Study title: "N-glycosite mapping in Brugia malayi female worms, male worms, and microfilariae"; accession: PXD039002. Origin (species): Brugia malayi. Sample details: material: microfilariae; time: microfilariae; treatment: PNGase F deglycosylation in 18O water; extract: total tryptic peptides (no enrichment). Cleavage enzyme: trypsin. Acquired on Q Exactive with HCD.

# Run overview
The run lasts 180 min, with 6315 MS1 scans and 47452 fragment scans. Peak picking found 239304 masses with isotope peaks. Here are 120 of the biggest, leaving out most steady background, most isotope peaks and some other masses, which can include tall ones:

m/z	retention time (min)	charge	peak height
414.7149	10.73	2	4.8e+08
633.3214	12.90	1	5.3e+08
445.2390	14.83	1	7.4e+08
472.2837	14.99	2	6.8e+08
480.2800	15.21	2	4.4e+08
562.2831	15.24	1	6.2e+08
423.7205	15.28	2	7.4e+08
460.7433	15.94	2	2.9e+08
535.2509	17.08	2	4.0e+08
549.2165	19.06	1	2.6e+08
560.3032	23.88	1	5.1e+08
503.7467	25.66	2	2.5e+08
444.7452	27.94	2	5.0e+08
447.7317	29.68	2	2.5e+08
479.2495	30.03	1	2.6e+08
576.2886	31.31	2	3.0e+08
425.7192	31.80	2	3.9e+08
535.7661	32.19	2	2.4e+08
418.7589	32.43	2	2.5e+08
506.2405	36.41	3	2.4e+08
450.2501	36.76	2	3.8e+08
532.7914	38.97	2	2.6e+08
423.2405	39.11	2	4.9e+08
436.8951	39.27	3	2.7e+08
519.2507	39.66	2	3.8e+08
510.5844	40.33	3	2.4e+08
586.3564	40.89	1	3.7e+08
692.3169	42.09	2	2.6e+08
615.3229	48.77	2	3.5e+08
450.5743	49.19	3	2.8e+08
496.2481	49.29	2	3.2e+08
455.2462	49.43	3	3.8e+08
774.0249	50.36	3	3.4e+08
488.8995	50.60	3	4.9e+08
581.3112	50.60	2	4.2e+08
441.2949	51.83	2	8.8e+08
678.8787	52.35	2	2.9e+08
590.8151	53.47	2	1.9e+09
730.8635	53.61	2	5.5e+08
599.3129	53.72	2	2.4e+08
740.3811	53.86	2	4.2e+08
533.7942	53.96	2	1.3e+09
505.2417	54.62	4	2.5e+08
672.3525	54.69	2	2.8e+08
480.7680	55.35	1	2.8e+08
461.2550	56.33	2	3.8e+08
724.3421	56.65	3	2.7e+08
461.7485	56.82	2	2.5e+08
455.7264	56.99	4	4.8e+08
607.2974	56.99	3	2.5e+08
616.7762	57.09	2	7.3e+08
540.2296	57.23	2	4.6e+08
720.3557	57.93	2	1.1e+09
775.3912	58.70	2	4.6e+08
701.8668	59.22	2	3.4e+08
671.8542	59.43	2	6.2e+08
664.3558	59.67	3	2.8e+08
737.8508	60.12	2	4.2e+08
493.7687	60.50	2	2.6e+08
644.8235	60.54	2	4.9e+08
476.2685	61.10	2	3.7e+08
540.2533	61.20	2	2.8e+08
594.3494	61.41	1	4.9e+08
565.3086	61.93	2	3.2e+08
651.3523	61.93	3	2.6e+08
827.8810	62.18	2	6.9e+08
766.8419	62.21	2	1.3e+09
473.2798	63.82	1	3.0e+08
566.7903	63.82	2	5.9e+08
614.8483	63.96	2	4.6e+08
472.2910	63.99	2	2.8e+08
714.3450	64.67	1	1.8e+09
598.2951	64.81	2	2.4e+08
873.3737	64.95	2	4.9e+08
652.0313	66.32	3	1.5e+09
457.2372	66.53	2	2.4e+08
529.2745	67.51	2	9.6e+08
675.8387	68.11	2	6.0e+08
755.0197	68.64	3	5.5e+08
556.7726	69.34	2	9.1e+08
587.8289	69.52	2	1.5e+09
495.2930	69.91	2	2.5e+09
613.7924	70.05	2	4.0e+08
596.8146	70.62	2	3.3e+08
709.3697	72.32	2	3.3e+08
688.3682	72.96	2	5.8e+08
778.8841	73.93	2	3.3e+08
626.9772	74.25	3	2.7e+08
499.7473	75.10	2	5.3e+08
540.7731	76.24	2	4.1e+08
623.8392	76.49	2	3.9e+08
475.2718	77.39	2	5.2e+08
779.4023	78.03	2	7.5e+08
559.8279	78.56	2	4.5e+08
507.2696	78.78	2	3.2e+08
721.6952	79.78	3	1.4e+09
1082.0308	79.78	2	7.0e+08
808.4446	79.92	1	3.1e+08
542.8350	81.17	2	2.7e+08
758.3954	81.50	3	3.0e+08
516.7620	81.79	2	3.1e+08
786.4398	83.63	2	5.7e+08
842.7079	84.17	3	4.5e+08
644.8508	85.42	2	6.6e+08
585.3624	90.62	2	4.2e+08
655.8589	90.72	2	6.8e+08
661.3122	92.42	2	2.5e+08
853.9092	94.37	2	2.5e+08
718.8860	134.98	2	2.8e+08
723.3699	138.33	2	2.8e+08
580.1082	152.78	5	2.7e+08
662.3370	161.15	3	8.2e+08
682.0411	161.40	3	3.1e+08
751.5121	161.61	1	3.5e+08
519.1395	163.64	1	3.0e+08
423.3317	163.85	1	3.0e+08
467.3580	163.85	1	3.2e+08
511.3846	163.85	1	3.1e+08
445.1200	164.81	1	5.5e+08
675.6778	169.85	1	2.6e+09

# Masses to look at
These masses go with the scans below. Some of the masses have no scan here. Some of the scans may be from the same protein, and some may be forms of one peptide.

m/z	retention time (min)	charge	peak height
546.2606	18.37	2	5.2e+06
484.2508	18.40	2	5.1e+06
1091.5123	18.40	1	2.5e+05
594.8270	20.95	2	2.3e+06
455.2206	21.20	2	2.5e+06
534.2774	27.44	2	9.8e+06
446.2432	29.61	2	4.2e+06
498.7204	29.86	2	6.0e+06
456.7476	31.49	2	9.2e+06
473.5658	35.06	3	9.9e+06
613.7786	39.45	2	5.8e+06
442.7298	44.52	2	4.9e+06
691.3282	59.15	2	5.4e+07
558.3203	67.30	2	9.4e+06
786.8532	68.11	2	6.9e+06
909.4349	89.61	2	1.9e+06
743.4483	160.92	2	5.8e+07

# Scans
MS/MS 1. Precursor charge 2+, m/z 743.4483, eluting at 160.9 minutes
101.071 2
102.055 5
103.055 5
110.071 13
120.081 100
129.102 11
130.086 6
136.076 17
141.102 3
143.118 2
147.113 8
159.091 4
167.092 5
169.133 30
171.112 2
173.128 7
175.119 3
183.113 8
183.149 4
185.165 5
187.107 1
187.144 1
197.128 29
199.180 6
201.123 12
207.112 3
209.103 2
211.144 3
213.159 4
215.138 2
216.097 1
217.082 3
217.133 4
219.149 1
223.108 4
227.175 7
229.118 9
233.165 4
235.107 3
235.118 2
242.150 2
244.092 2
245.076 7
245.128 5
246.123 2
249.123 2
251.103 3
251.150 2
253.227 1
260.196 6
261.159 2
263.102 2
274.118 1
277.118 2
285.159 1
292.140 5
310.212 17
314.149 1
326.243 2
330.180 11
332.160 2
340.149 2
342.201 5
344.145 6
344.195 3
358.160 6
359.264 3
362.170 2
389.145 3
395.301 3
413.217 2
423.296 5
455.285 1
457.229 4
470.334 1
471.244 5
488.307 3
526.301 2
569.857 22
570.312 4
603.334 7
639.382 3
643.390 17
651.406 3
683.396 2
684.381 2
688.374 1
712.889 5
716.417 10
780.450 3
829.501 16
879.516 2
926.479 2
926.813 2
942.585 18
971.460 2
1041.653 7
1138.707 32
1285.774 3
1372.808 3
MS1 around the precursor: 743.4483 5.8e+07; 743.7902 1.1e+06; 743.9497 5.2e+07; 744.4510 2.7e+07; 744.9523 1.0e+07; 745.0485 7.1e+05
First choice: ISFPVILLDEVLK
Probability correct: 0.99
Source protein: Calcium-transporting ATPase (bma-sca-1, A0A0I9R347)
Marked peaks: {"102.055": "imm(E)", "120.081": "imm(F)", "129.102": "y_1-H2O", "130.086": "y_1-NH3", "147.113": "y_1", "169.133": "internal PV-CO", "173.128": "a_2", "183.113": "b_2-H2O", "185.165": "internal VI-CO", "197.128": "internal PV", "199.180": "internal IL-CO", "201.123": "b_2", "207.112": "internal SF-CO", "213.159": "internal VI", "217.082": "internal DE-CO", "217.133": "internal FP-CO", "227.175": "internal IL", "229.118": "internal LD", "235.107": "internal SF", "245.076": "internal DE", "245.128": "internal FP", "260.196": "y_2", "310.212": "internal PVI", "314.149": "internal SFP-H2O", "326.243": "internal VIL", "330.180": "b_3-H2O", "332.160": "internal SFP", "340.149": "internal LDE-H2O", "342.201": "internal LLD", "344.145": "internal DEV", "344.195": "internal FPV", "358.160": "internal LDE", "359.264": "y_3", "423.296": "internal PVIL", "455.285": "internal ILLD", "457.229": "internal LDEV", "471.244": "internal LLDE", "488.307": "y_4", "526.301": "b_5-H2O", "569.857": "y_10(2+)", "603.334": "y_5", "639.382": "b_6-H2O", "643.390": "y_11(2+)", "651.406": "internal PVILLD", "716.417": "y_6", "829.501": "y_7", "942.585": "y_8", "1041.653": "y_9", "1138.707": "y_10", "1285.774": "y_11", "1372.808": "y_12"}

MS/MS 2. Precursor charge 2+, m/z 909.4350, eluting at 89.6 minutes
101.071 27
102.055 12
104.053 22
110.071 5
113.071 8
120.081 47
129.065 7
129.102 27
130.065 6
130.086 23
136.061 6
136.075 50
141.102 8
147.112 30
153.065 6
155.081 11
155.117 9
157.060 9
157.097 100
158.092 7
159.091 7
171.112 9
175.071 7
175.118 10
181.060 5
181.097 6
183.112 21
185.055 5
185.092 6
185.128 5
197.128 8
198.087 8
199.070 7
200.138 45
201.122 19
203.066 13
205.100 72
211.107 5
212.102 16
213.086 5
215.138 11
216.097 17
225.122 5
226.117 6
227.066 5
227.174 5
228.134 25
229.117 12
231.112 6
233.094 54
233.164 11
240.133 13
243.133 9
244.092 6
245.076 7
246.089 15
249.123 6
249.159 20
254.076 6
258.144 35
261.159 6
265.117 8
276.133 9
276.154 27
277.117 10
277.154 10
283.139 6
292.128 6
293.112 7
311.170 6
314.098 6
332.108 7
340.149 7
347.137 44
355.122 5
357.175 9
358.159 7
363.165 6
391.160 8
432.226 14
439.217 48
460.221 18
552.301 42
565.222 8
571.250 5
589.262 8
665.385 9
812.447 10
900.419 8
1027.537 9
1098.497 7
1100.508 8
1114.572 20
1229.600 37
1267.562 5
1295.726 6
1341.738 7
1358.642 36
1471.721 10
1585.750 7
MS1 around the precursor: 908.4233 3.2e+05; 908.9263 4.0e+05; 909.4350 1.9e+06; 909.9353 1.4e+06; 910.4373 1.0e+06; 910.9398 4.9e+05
First choice: TMNLEDSSQFILYEK
Probability correct: 0.99
Source protein: Calcium-transporting ATPase (bma-sca-1, A0A0I9R347)
Marked peaks: {"101.071": "imm(Q)", "102.055": "imm(E)", "104.053": "imm(M)", "120.081": "imm(F)", "129.102": "y_1-H2O", "130.086": "y_1-NH3", "136.075": "imm(Y)", "147.112": "y_1", "157.060": "internal SS-H2O", "175.071": "internal SS", "185.055": "internal DS-H2O", "198.087": "internal SQ-H2O", "200.138": "internal NL-CO", "203.066": "internal DS", "205.100": "a_2", "215.138": "internal LE-CO", "216.097": "internal SQ", "225.122": "internal LE-H2O", "227.066": "internal ED-H2O", "227.174": "internal IL", "228.134": "internal NL", "233.094": "b_2", "233.164": "internal FI-CO", "243.133": "internal LE", "245.076": "internal ED", "246.089": "internal MN", "249.159": "internal LY-CO", "258.144": "y_2-H2O", "261.159": "internal FI", "265.117": "internal YE-CO", "276.133": "internal QF", "276.154": "y_2", "277.154": "internal LY", "293.112": "internal YE", "314.098": "internal EDS-H2O", "332.108": "internal EDS", "340.149": "internal LED-H2O", "347.137": "b_3", "357.175": "internal NLE", "358.159": "internal LED", "363.165": "internal SQF", "432.226": "a_4", "439.217": "y_3", "460.221": "b_4", "552.301": "y_4", "571.250": "b_5-H2O", "589.262": "b_5", "665.385": "y_5", "812.447": "y_6", "900.419": "precursor-H2O(2+)", "1027.537": "y_8", "1114.572": "y_9", "1229.600": "y_10", "1358.642": "y_11", "1471.721": "y_12"}

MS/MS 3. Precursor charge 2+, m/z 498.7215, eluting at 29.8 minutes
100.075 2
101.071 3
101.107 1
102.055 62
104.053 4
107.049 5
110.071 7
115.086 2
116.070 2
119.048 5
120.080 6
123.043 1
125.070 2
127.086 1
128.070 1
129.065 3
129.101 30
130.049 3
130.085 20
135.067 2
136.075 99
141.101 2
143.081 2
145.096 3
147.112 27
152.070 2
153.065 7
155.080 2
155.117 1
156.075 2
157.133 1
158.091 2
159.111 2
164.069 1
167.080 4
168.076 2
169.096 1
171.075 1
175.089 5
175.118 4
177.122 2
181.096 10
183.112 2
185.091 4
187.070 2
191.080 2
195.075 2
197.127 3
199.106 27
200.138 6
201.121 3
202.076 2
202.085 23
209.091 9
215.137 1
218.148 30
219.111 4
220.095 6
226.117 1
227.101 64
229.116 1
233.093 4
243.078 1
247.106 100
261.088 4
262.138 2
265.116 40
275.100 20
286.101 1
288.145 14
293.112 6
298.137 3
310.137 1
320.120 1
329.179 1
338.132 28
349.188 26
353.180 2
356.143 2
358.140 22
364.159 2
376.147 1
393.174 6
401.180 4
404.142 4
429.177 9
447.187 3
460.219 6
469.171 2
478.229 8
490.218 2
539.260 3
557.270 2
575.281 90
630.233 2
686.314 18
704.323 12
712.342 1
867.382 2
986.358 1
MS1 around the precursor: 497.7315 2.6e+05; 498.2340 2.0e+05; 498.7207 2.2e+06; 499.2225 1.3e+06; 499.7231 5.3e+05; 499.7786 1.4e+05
First choice: EYEPEMAK
Probability correct: 0.99
Source protein: Calcium-transporting ATPase (bma-sca-1, A0A0I9R347)
Marked peaks: {"101.107": "imm(K)", "102.055": "a_1", "104.053": "imm(M)", "129.101": "y_1-H2O", "130.085": "y_1-NH3", "136.075": "imm(Y)", "147.112": "y_1", "199.106": "internal EP-CO", "200.138": "y_2-H2O", "201.121": "y_2-NH3", "209.091": "internal EP-H2O", "218.148": "y_2", "227.101": "internal EP", "233.093": "internal EM-CO", "243.078": "internal EM-H2O", "261.088": "internal EM", "265.116": "a_2", "275.100": "b_2-H2O", "288.145": "y_5(2+)", "293.112": "b_2", "338.132": "internal EPE-H2O", "349.188": "y_3", "356.143": "internal EPE", "358.140": "internal PEM", "404.142": "b_3-H2O", "429.177": "internal PEMA", "460.219": "y_4-H2O", "478.229": "y_4", "557.270": "y_5-H2O", "575.281": "y_5", "630.233": "b_5-H2O", "686.314": "y_6-H2O", "704.323": "y_6", "867.382": "y_7"}

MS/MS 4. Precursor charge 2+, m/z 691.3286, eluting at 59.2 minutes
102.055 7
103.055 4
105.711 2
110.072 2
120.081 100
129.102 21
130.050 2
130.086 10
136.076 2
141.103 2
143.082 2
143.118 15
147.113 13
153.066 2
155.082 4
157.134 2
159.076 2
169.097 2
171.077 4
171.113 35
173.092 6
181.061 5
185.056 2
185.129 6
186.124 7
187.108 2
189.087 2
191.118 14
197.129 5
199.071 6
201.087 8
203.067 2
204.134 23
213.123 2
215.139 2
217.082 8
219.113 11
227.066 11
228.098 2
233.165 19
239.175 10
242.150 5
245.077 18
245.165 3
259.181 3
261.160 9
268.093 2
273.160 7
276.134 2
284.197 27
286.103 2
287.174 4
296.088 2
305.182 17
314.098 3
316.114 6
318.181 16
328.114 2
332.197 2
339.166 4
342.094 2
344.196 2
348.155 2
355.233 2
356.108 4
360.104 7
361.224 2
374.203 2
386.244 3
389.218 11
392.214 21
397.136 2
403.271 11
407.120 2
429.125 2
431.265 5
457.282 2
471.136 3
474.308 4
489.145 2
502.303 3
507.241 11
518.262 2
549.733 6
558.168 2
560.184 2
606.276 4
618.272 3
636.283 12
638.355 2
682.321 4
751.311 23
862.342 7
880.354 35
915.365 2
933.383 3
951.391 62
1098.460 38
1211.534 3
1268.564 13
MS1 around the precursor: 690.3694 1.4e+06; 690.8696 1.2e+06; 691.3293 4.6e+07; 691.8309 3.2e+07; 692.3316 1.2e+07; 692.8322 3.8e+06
First choice: IGLFAEDEDSTGK
Probability correct: 0.99
Source protein: Calcium-transporting ATPase (bma-sca-1, A0A0I9R347)
Marked peaks: {"102.055": "imm(E)", "120.081": "imm(F)", "129.102": "y_1-H2O", "130.086": "y_1-NH3", "143.118": "a_2", "147.113": "y_1", "159.076": "internal TG", "171.077": "internal ST-H2O", "171.113": "b_2", "173.092": "internal AE-CO", "185.056": "internal DS-H2O", "186.124": "y_2-H2O", "187.108": "y_2-NH3", "189.087": "internal ST", "191.118": "internal FA-CO", "201.087": "internal AE", "203.067": "internal DS", "204.134": "y_2", "217.082": "internal ED-CO", "219.113": "internal FA", "227.066": "internal ED-H2O", "233.165": "internal LF-CO", "245.077": "internal ED", "261.160": "internal LF", "284.197": "b_3", "287.174": "y_3-H2O", "305.182": "y_3", "316.114": "internal AED", "318.181": "internal GLF", "332.197": "internal LFA", "342.094": "internal DED-H2O", "348.155": "internal FAE", "360.104": "internal DED", "374.203": "y_4-H2O", "389.218": "internal GLFA", "392.214": "y_4", "403.271": "a_4", "431.265": "b_4", "474.308": "a_5", "489.145": "internal EDED", "502.303": "b_5", "507.241": "y_5", "549.733": "y_10(2+)", "606.276": "y_11(2+)", "618.272": "y_6-H2O", "636.283": "y_6", "682.321": "precursor-H2O(2+)", "751.311": "y_7", "862.342": "y_8-H2O", "880.354": "y_8", "933.383": "y_9-H2O", "951.391": "y_9", "1098.460": "y_10", "1211.534": "y_11", "1268.564": "y_12"}

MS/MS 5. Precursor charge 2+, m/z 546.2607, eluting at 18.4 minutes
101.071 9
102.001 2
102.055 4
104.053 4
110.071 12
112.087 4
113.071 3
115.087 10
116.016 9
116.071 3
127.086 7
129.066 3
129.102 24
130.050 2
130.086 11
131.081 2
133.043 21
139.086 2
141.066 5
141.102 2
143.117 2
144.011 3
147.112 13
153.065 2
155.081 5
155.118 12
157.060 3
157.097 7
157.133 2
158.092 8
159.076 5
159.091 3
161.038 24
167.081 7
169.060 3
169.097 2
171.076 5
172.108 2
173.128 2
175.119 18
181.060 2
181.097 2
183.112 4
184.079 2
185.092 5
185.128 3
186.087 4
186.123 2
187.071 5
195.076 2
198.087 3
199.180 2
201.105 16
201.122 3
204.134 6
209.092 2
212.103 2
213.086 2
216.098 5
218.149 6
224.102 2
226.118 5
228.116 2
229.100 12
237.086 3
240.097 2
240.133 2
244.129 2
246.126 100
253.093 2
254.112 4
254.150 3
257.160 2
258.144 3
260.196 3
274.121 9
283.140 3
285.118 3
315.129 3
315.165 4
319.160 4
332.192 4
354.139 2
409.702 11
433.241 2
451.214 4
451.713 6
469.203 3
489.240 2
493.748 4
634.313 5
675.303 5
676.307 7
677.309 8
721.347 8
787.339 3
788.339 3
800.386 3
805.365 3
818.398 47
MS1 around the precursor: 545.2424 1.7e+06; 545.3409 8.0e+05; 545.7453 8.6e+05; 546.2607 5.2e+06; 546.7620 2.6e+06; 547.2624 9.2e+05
First choice: C[Carbamidomethyl]IPSSGGTNAK
Probability correct: 0.99
Source protein: Calcium-transporting ATPase (bma-sca-1, A0A0I9R347)
Marked peaks: {"129.102": "y_1-H2O", "130.086": "y_1-NH3", "133.043": "a_1", "147.112": "y_1", "198.087": "internal GGT-H2O", "201.122": "y_2-NH3", "216.098": "internal GGT", "218.149": "y_2", "246.126": "a_2", "274.121": "b_2", "315.165": "y_3-NH3", "332.192": "y_3", "409.702": "y_9(2+)", "433.241": "y_4", "634.313": "y_7", "721.347": "y_8", "800.386": "y_9-H2O", "818.398": "y_9"}

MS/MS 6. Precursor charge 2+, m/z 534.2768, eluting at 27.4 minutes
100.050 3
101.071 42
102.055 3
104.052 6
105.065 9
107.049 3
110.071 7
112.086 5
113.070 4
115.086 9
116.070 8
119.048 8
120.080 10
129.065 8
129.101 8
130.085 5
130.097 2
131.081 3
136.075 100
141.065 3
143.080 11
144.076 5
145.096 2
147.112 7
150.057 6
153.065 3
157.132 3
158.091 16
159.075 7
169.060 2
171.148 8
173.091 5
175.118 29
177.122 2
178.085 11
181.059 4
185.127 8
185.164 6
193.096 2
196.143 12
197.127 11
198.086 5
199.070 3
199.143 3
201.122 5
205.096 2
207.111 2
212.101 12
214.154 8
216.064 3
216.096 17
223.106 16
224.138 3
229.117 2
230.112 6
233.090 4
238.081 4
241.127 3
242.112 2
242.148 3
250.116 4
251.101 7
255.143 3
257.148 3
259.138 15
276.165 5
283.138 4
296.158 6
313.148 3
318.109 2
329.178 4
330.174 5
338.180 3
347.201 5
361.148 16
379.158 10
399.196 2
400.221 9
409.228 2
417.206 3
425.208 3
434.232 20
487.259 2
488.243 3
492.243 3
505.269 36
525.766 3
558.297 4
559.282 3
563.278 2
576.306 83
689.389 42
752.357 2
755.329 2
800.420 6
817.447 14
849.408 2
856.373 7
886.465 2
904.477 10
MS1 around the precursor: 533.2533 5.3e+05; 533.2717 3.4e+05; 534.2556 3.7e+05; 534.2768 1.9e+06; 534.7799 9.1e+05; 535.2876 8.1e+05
First choice: YSQIAASATR
Probability correct: 0.99
Source protein: ATP synthase epsilon chain, mitochondrial, putative (bma-hpo-18, A0A0J9XXR1)
Marked peaks: {"101.071": "imm(Q)", "112.086": "imm(R-NH3)", "115.086": "internal AA-CO", "131.081": "internal AS-CO", "136.075": "imm(Y)", "141.065": "internal AS-H2O", "143.080": "internal AA", "145.096": "internal AT-CO", "157.132": "internal IA-CO", "158.091": "y_1-NH3", "159.075": "internal AS", "173.091": "internal AT", "175.118": "y_1", "185.127": "internal IA", "198.086": "internal SQ-H2O", "212.101": "internal AAS-H2O", "214.154": "internal QI-CO", "216.096": "internal SQ", "223.106": "a_2", "230.112": "internal AAS", "233.090": "b_2-H2O", "242.148": "internal QI", "251.101": "b_2", "259.138": "y_2-NH3", "276.165": "y_2", "329.178": "internal SQI", "330.174": "y_3-NH3", "347.201": "y_3", "361.148": "b_3-H2O", "379.158": "b_3", "400.221": "y_8-H2O(2+)", "409.228": "y_8(2+)", "417.206": "y_4-NH3", "434.232": "y_4", "487.259": "y_5-H2O", "488.243": "y_5-NH3", "492.243": "b_4", "505.269": "y_5", "558.297": "y_6-H2O", "559.282": "y_6-NH3", "563.278": "b_5", "576.306": "y_6", "689.389": "y_7", "800.420": "y_8-NH3", "817.447": "y_8", "886.465": "y_9-H2O", "904.477": "y_9"}

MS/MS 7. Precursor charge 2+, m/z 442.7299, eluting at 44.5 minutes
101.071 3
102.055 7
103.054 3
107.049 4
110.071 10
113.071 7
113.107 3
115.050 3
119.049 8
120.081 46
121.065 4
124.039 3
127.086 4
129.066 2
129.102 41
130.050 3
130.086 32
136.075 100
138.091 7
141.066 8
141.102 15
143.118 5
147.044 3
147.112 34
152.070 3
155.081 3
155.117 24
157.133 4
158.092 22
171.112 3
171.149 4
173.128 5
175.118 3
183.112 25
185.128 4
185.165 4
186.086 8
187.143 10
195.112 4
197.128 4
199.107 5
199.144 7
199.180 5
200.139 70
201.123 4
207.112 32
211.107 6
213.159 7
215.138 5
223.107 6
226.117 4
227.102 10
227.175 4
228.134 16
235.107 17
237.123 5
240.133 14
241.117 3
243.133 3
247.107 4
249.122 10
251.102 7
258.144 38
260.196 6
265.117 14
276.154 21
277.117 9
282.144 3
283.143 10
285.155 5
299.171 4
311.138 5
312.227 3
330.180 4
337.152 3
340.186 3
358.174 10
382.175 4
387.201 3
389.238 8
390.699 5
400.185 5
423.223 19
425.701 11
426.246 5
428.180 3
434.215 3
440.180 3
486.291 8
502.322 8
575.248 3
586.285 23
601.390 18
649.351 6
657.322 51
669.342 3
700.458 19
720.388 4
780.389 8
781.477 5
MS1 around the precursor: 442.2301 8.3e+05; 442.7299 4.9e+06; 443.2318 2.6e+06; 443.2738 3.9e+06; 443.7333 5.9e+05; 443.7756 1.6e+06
First choice: NLAYFEK
Probability correct: 0.99
Source protein: NADH dehydrogenase [ubiquinone] 1 beta subcomplex subunit 5, mitochondrial (Bm2385, A0A0H5S340)
Marked peaks: {"102.055": "imm(E)", "120.081": "imm(F)", "129.102": "y_1-H2O", "130.086": "y_1-NH3", "136.075": "imm(Y)", "147.112": "y_1", "157.133": "internal LA-CO", "185.128": "internal LA", "200.139": "a_2", "207.112": "internal AY-CO", "211.107": "b_2-NH3", "228.134": "b_2", "235.107": "internal AY", "249.122": "internal FE-CO", "258.144": "y_2-H2O", "276.154": "y_2", "277.117": "internal FE", "282.144": "b_3-NH3", "283.143": "internal YF-CO", "299.171": "b_3", "311.138": "internal YF", "382.175": "internal AYF", "423.223": "y_3", "434.215": "precursor-NH3(2+)", "440.180": "internal YFE", "586.285": "y_4", "657.322": "y_5"}
Likely co-fragmented peptide: NAVVLLEK/2 at m/z 443.27, with b_2 186.086, b_3 285.155, y_3 389.238, y_4 502.322, y_5 601.390, y_6 700.458

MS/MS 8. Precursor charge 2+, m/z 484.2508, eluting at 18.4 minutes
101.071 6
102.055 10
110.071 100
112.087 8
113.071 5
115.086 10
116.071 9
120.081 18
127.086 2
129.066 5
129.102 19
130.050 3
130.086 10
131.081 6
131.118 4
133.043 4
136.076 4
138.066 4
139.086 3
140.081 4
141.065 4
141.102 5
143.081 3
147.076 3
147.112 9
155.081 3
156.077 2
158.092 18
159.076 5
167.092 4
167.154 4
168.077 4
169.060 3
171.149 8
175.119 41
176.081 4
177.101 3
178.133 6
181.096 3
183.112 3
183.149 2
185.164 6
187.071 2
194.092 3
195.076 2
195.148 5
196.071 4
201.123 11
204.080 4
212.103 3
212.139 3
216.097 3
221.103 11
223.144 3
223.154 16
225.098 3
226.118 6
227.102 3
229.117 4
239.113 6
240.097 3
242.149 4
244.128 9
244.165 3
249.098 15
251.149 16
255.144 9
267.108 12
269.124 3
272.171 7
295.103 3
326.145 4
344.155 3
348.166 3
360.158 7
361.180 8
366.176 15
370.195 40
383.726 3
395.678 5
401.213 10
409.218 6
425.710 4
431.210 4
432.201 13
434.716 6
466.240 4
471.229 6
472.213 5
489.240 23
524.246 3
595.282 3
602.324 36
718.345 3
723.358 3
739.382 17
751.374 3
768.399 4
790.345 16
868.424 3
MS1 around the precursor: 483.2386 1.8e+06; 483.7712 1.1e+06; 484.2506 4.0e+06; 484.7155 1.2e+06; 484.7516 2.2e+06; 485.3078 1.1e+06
First choice: VEHLQGER
Probability correct: 0.99
Source protein: NADH dehydrogenase [ubiquinone] 1 beta subcomplex subunit 5, mitochondrial (Bm2385, A0A0H5S340)
Marked peaks: {"101.071": "imm(Q)", "102.055": "imm(E)", "110.071": "imm(H)", "112.087": "imm(R-NH3)", "158.092": "y_1-NH3", "159.076": "internal GE-CO", "169.060": "internal GE-H2O", "175.119": "y_1", "187.071": "internal GE", "201.123": "a_2", "223.154": "internal HL-CO", "229.117": "b_2", "239.113": "internal EH-CO", "242.149": "internal LQ", "249.098": "internal EH-H2O", "251.149": "internal HL", "267.108": "internal EH", "344.155": "y_3-NH3", "348.166": "b_3-H2O", "361.180": "y_3", "366.176": "b_3", "370.195": "y_6(2+)", "425.710": "y_7-H2O(2+)", "434.716": "y_7(2+)", "471.229": "y_4-H2O", "472.213": "y_4-NH3", "489.240": "y_4", "602.324": "y_5", "739.382": "y_6", "868.424": "y_7"}

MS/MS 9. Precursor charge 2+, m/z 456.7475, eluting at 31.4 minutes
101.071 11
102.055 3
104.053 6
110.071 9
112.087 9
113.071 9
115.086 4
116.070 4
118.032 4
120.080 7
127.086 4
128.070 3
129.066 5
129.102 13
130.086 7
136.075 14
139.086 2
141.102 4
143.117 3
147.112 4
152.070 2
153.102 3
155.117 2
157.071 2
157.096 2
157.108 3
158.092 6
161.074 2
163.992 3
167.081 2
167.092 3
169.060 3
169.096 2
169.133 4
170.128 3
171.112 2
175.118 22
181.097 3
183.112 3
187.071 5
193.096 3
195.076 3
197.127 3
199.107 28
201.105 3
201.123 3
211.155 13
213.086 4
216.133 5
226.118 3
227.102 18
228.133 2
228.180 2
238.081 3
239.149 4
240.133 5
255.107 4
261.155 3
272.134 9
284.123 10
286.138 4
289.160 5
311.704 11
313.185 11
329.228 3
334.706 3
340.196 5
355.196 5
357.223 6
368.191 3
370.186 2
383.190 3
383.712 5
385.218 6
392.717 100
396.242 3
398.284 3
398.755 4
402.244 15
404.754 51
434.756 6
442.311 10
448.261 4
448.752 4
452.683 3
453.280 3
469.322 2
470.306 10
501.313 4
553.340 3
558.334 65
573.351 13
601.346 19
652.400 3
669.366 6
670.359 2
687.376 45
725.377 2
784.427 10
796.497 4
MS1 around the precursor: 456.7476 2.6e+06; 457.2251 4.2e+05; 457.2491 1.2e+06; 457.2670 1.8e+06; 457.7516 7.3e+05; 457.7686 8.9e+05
First choice: GAPEGVLNR
Probability correct: 0.99
Source protein: Calcium-transporting ATPase (bma-sca-1, A0A0I9R347)
Marked peaks: {"101.071": "a_2", "102.055": "imm(E)", "112.087": "imm(R-NH3)", "129.066": "b_2", "157.108": "y_1-H2O", "158.092": "y_1-NH3", "175.118": "y_1", "226.118": "b_3", "272.134": "y_2-NH3", "284.123": "internal PEG", "286.138": "internal EGV", "289.160": "y_2", "383.190": "internal PEGV", "383.712": "y_7-H2O(2+)", "385.218": "y_3-NH3", "392.717": "y_7(2+)", "402.244": "y_3", "501.313": "y_4", "558.334": "y_5", "669.366": "y_6-H2O", "687.376": "y_6", "784.427": "y_7"}

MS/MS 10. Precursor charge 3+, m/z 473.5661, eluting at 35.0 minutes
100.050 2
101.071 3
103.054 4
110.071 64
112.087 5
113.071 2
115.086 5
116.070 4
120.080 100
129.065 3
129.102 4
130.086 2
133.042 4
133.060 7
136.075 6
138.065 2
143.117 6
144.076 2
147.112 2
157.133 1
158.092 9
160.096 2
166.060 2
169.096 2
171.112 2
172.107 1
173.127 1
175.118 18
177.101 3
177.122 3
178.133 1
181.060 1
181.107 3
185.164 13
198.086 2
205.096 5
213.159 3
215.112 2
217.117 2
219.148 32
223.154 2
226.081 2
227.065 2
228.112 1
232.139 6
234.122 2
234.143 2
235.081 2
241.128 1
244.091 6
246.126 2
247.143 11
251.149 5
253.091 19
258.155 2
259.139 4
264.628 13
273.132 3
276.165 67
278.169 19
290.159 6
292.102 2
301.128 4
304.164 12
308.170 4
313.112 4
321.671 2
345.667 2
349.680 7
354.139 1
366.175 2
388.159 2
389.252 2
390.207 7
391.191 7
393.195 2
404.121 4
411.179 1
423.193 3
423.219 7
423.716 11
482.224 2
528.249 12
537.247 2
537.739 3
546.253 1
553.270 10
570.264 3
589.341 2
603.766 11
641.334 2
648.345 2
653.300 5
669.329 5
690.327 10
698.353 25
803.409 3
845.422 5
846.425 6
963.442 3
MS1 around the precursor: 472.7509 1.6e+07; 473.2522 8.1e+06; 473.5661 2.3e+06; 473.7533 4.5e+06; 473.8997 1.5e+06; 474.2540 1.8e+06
First choice: IVDQC[Carbamidomethyl]IHYGTGR
Probability correct: 0.99
Source protein: Calcium-transporting ATPase (bma-sca-1, A0A0I9R347)
Marked peaks: {"101.071": "imm(Q)", "110.071": "imm(H)", "112.087": "imm(R-NH3)", "133.042": "imm(C(cam))", "136.075": "imm(Y)", "158.092": "y_1-NH3", "175.118": "y_1", "185.164": "a_2", "213.159": "b_2", "215.112": "y_2-NH3", "232.139": "y_2", "345.667": "y_6(2+)", "390.207": "y_4", "404.121": "internal DQC[Carbamidomethyl]", "411.179": "internal C[Carbamidomethyl]IH", "482.224": "y_8(2+)", "537.247": "y_9-H2O(2+)", "537.739": "y_9-NH3(2+)", "546.253": "y_9(2+)", "553.270": "y_5", "603.766": "y_10(2+)", "653.300": "y_11(2+)", "690.327": "y_6", "803.409": "y_7", "963.442": "y_8"}
Likely co-fragmented peptide: VFGLHDTR/2 at m/z 472.75, with b_2 247.143, y_2 276.165, b_3 304.164, y_3 391.191, y_4 528.249, y_5 641.334, b_6 669.329, y_6 698.353, y_7 845.422

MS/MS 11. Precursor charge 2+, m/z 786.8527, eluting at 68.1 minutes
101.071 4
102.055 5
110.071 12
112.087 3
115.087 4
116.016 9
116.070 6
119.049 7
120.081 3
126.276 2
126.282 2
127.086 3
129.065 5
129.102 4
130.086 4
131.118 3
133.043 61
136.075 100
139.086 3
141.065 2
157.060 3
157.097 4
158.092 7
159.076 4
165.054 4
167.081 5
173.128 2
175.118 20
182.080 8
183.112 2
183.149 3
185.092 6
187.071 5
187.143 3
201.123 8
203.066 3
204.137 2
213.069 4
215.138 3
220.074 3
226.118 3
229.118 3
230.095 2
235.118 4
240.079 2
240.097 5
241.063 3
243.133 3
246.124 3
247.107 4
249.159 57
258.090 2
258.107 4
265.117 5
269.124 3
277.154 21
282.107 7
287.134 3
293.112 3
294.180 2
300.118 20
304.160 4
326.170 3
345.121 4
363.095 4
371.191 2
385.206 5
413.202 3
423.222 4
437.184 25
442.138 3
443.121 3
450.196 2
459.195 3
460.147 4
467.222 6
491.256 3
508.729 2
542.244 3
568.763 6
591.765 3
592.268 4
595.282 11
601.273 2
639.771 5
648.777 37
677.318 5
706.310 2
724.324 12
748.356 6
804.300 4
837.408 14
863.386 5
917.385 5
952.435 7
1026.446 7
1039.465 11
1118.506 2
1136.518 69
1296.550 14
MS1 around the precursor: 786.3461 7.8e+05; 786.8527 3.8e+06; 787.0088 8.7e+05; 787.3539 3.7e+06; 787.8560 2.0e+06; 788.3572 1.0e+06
First choice: YLC[Carbamidomethyl]PSDIEQYER
Probability correct: 0.99
Source protein: NADH dehydrogenase [ubiquinone] 1 beta subcomplex subunit 5, mitochondrial (Bm2385, A0A0H5S340)
Marked peaks: {"101.071": "imm(Q)", "102.055": "imm(E)", "112.087": "imm(R-NH3)", "133.043": "imm(C(cam))", "136.075": "imm(Y)", "157.097": "internal PS-CO", "158.092": "y_1-NH3", "167.081": "internal PS-H2O", "175.118": "y_1", "185.092": "internal PS", "201.123": "internal DI-CO", "203.066": "internal SD", "215.138": "internal IE-CO", "229.118": "internal DI", "230.095": "internal C[Carbamidomethyl]P-CO", "240.097": "internal EQ-H2O", "243.133": "internal IE", "249.159": "a_2", "258.090": "internal C[Carbamidomethyl]P", "258.107": "internal EQ", "265.117": "internal YE-CO", "277.154": "b_2", "282.107": "internal PSD-H2O", "287.134": "y_2-NH3", "293.112": "internal YE", "300.118": "internal PSD", "304.160": "y_2", "345.121": "internal C[Carbamidomethyl]PS", "371.191": "internal IEQ", "413.202": "internal PSDI", "437.184": "b_3", "450.196": "y_3-NH3", "460.147": "internal C[Carbamidomethyl]PSD", "467.222": "y_3", "542.244": "internal PSDIE", "568.763": "y_9(2+)", "595.282": "y_4", "639.771": "y_10-H2O(2+)", "648.777": "y_10(2+)", "706.310": "y_5-H2O", "724.324": "y_5", "837.408": "y_6", "952.435": "y_7", "1039.465": "y_8", "1118.506": "y_9-H2O", "1136.518": "y_9", "1296.550": "y_10"}

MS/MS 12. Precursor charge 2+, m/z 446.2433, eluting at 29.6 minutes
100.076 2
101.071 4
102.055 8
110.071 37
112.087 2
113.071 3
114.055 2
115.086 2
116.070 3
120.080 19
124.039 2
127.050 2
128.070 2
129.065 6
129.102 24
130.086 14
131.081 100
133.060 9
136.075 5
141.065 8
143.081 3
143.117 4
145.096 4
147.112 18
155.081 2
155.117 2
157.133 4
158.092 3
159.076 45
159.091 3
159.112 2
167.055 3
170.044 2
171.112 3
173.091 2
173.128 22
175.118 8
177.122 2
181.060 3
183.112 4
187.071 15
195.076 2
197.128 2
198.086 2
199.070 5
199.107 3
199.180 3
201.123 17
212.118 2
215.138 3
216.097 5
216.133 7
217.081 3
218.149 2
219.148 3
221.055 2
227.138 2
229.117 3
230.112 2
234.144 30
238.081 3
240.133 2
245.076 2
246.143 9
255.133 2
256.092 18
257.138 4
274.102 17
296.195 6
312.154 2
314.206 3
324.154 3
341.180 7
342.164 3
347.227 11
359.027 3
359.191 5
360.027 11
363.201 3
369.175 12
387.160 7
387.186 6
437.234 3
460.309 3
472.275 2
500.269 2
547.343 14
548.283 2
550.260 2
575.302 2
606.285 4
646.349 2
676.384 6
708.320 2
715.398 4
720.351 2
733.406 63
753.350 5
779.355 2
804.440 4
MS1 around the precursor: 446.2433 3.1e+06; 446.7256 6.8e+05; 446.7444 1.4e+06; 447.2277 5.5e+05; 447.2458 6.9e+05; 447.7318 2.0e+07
First choice: SAGESLISK
Probability correct: 0.99
Source protein: Calcium-transporting ATPase (bma-sca-1, A0A0I9R347)
Marked peaks: {"101.071": "internal AG-CO", "102.055": "imm(E)", "129.065": "internal AG", "129.102": "y_1-H2O", "130.086": "y_1-NH3", "131.081": "a_2", "141.065": "b_2-H2O", "147.112": "y_1", "159.076": "b_2", "173.128": "internal SL-CO", "183.112": "internal SL-H2O", "187.071": "internal GE", "198.086": "b_3-H2O", "199.070": "internal ES-H2O", "201.123": "internal SL", "216.097": "b_3", "216.133": "y_2-H2O", "217.081": "internal ES", "234.144": "y_2", "256.092": "internal GES-H2O", "274.102": "internal GES", "296.195": "internal SLI-H2O", "314.206": "internal SLI", "347.227": "y_3", "387.186": "internal GESL", "437.234": "precursor-H2O(2+)", "460.309": "y_4", "547.343": "y_5", "676.384": "y_6", "715.398": "y_7-H2O", "733.406": "y_7", "804.440": "y_8"}

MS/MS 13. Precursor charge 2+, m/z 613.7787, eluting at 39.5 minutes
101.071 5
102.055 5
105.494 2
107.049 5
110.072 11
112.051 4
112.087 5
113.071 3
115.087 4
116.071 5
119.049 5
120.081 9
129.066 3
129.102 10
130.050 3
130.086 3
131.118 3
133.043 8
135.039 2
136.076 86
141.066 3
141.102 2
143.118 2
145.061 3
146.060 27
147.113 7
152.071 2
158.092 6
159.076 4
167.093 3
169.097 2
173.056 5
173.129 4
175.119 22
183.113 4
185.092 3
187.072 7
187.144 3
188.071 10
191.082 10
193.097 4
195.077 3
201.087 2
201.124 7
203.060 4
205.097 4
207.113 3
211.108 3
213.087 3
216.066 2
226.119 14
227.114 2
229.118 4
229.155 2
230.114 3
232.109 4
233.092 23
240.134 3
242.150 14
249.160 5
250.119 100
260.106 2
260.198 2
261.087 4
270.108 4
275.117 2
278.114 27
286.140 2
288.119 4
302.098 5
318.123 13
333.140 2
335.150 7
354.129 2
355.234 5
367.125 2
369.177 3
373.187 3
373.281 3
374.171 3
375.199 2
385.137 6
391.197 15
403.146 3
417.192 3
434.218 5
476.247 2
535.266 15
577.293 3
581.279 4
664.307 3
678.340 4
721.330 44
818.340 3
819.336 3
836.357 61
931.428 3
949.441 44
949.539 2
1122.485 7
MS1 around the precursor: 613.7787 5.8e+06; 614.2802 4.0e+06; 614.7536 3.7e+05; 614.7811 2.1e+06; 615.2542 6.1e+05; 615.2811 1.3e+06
First choice: NYIDGETVC[Carbamidomethyl]R
Probability correct: 0.99
Source protein: Calcium-transporting ATPase (bma-sca-1, A0A0I9R347)
Marked peaks: {"102.055": "imm(E)", "112.087": "imm(R-NH3)", "133.043": "imm(C(cam))", "136.076": "imm(Y)", "145.061": "internal DG-CO", "158.092": "y_1-NH3", "159.076": "internal GE-CO", "173.056": "internal DG", "173.129": "internal TV-CO", "175.119": "y_1", "183.113": "internal TV-H2O", "187.072": "internal GE", "201.124": "internal TV", "229.118": "internal ID", "250.119": "a_2", "260.106": "b_2-H2O", "261.087": "b_2-NH3", "270.108": "internal GET-H2O", "278.114": "b_2", "286.140": "internal IDG", "288.119": "internal GET", "302.098": "internal DGE", "318.123": "y_2-NH3", "335.150": "y_2", "373.187": "b_3-H2O", "374.171": "b_3-NH3", "391.197": "b_3", "403.146": "internal DGET", "417.192": "y_3-NH3", "434.218": "y_3", "535.266": "y_4", "664.307": "y_5", "721.330": "y_6", "818.340": "y_7-H2O", "819.336": "y_7-NH3", "836.357": "y_7", "931.428": "y_8-H2O", "949.441": "y_8"}

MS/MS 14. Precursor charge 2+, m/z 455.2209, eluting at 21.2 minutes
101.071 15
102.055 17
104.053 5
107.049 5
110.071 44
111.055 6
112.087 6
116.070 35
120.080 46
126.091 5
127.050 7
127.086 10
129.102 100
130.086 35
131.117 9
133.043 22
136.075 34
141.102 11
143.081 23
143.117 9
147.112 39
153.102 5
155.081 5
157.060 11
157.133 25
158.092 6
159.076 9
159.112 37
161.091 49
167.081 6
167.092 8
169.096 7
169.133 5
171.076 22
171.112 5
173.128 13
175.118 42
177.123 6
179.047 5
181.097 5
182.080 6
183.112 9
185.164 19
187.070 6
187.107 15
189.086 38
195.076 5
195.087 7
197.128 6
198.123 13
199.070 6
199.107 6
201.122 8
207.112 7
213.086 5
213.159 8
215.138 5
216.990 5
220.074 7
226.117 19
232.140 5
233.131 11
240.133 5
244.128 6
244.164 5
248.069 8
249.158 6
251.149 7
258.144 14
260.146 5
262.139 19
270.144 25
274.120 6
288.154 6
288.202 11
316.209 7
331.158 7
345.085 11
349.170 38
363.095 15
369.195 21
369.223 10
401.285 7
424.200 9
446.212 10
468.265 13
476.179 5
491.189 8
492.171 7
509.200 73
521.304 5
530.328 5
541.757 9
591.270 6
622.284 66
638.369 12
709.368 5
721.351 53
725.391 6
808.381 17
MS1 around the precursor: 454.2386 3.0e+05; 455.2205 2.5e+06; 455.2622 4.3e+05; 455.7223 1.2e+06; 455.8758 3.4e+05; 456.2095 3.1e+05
First choice: TSVIC[Carbamidomethyl]SDK
Probability correct: 0.99
Source protein: Calcium-transporting ATPase (bma-sca-1, A0A0I9R347)
Marked peaks: {"129.102": "y_1-H2O", "130.086": "y_1-NH3", "133.043": "imm(C(cam))", "147.112": "y_1", "161.091": "a_2", "171.076": "b_2-H2O", "189.086": "b_2", "244.128": "y_2-H2O", "262.139": "y_2", "270.144": "b_3-H2O", "288.154": "b_3", "331.158": "y_3-H2O", "345.085": "internal C[Carbamidomethyl]SD-H2O", "349.170": "y_3", "363.095": "internal C[Carbamidomethyl]SD", "446.212": "precursor-H2O(2+)", "476.179": "internal IC[Carbamidomethyl]SD", "491.189": "y_4-H2O", "492.171": "y_4-NH3", "509.200": "y_4", "622.284": "y_5", "721.351": "y_6", "808.381": "y_7"}

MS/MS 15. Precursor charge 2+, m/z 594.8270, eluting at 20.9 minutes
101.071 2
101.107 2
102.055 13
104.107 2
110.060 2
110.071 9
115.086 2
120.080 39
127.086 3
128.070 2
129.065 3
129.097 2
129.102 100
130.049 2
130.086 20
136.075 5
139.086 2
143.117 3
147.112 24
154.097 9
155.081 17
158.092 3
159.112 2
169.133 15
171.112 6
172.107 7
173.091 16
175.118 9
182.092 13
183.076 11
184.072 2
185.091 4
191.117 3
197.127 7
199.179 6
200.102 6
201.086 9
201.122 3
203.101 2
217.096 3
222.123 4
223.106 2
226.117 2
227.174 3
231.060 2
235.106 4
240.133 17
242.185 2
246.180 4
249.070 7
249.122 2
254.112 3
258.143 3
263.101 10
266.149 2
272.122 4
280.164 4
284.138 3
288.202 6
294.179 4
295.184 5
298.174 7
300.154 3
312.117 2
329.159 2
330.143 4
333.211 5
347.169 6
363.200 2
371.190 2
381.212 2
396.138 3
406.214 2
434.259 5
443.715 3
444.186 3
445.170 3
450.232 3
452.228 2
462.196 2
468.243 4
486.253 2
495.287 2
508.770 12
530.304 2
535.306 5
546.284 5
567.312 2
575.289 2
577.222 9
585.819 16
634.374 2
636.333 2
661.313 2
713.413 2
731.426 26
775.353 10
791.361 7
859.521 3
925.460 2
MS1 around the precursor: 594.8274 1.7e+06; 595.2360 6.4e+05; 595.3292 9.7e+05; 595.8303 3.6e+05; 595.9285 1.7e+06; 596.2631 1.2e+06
First choice: EAEKPVTTSVK
Probability correct: 0.99
Source protein: ATP synthase epsilon chain, mitochondrial, putative (bma-hpo-18, A0A0J9XXR1)
Marked peaks: {"101.107": "imm(K)", "102.055": "a_1", "129.102": "y_1-H2O", "130.086": "y_1-NH3", "147.112": "y_1", "173.091": "a_2", "183.076": "b_2-H2O", "201.086": "b_2", "246.180": "y_2", "280.164": "internal PVT-H2O", "298.174": "internal PVT", "312.117": "b_3-H2O", "333.211": "y_3", "434.259": "y_4", "486.253": "internal PVTTS", "530.304": "y_10(2+)", "535.306": "y_5", "585.819": "precursor-H2O(2+)", "634.374": "y_6", "636.333": "b_6-H2O", "713.413": "y_7-H2O", "731.426": "y_7", "859.521": "y_8", "925.460": "b_9-H2O"}

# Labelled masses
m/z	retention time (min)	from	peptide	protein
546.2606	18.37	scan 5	C[Carbamidomethyl]IPSSGGTNAK	bma-sca-1
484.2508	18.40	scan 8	VEHLQGER	NADH dehydrogenase [ubiquinone] 1 beta subcomplex subunit 5, mitochondrial (A0A0H5S340)
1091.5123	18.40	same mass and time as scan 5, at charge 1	C[Carbamidomethyl]IPSSGGTNAK	bma-sca-1
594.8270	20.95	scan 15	EAEKPVTTSVK	bma-hpo-18
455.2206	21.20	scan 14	TSVIC[Carbamidomethyl]SDK	bma-sca-1
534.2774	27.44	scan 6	YSQIAASATR	bma-hpo-18
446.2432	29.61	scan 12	SAGESLISK	bma-sca-1
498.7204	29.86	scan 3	EYEPEMAK	bma-sca-1
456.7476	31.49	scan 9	GAPEGVLNR	bma-sca-1
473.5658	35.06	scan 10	IVDQC[Carbamidomethyl]IHYGTGR	bma-sca-1
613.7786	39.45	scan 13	NYIDGETVC[Carbamidomethyl]R	bma-sca-1
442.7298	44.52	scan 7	NLAYFEK	NADH dehydrogenase [ubiquinone] 1 beta subcomplex subunit 5, mitochondrial (A0A0H5S340)
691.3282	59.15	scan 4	IGLFAEDEDSTGK	bma-sca-1
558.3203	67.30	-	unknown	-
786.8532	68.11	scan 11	YLC[Carbamidomethyl]PSDIEQYER	NADH dehydrogenase [ubiquinone] 1 beta subcomplex subunit 5, mitochondrial (A0A0H5S340)
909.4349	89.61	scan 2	TMNLEDSSQFILYEK	bma-sca-1
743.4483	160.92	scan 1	ISFPVILLDEVLK	bma-sca-1

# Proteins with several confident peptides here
- Scans 1, 2, 3, 4, 5, 9, 10, 12, 13 and 14: 10 peptides of Calcium-transporting ATPase (bma-sca-1, A0A0I9R347). These scans cover residues 124-131, 348-355, 503-513, 518-526, 547-558, 577-591, 641-653, 825-833, 975-987 and 992-1001 of its 1065 residues.
- Scans 6 and 15: 2 peptides of ATP synthase epsilon chain, mitochondrial, putative (bma-hpo-18, A0A0J9XXR1). These scans cover residues 22-31 and 41-51 of its 64 residues.
- Scans 7, 8 and 11: 3 peptides of NADH dehydrogenase [ubiquinone] 1 beta subcomplex subunit 5, mitochondrial (Bm2385, A0A0H5S340). These scans cover residues 101-119 and 133-140 of its 173 residues.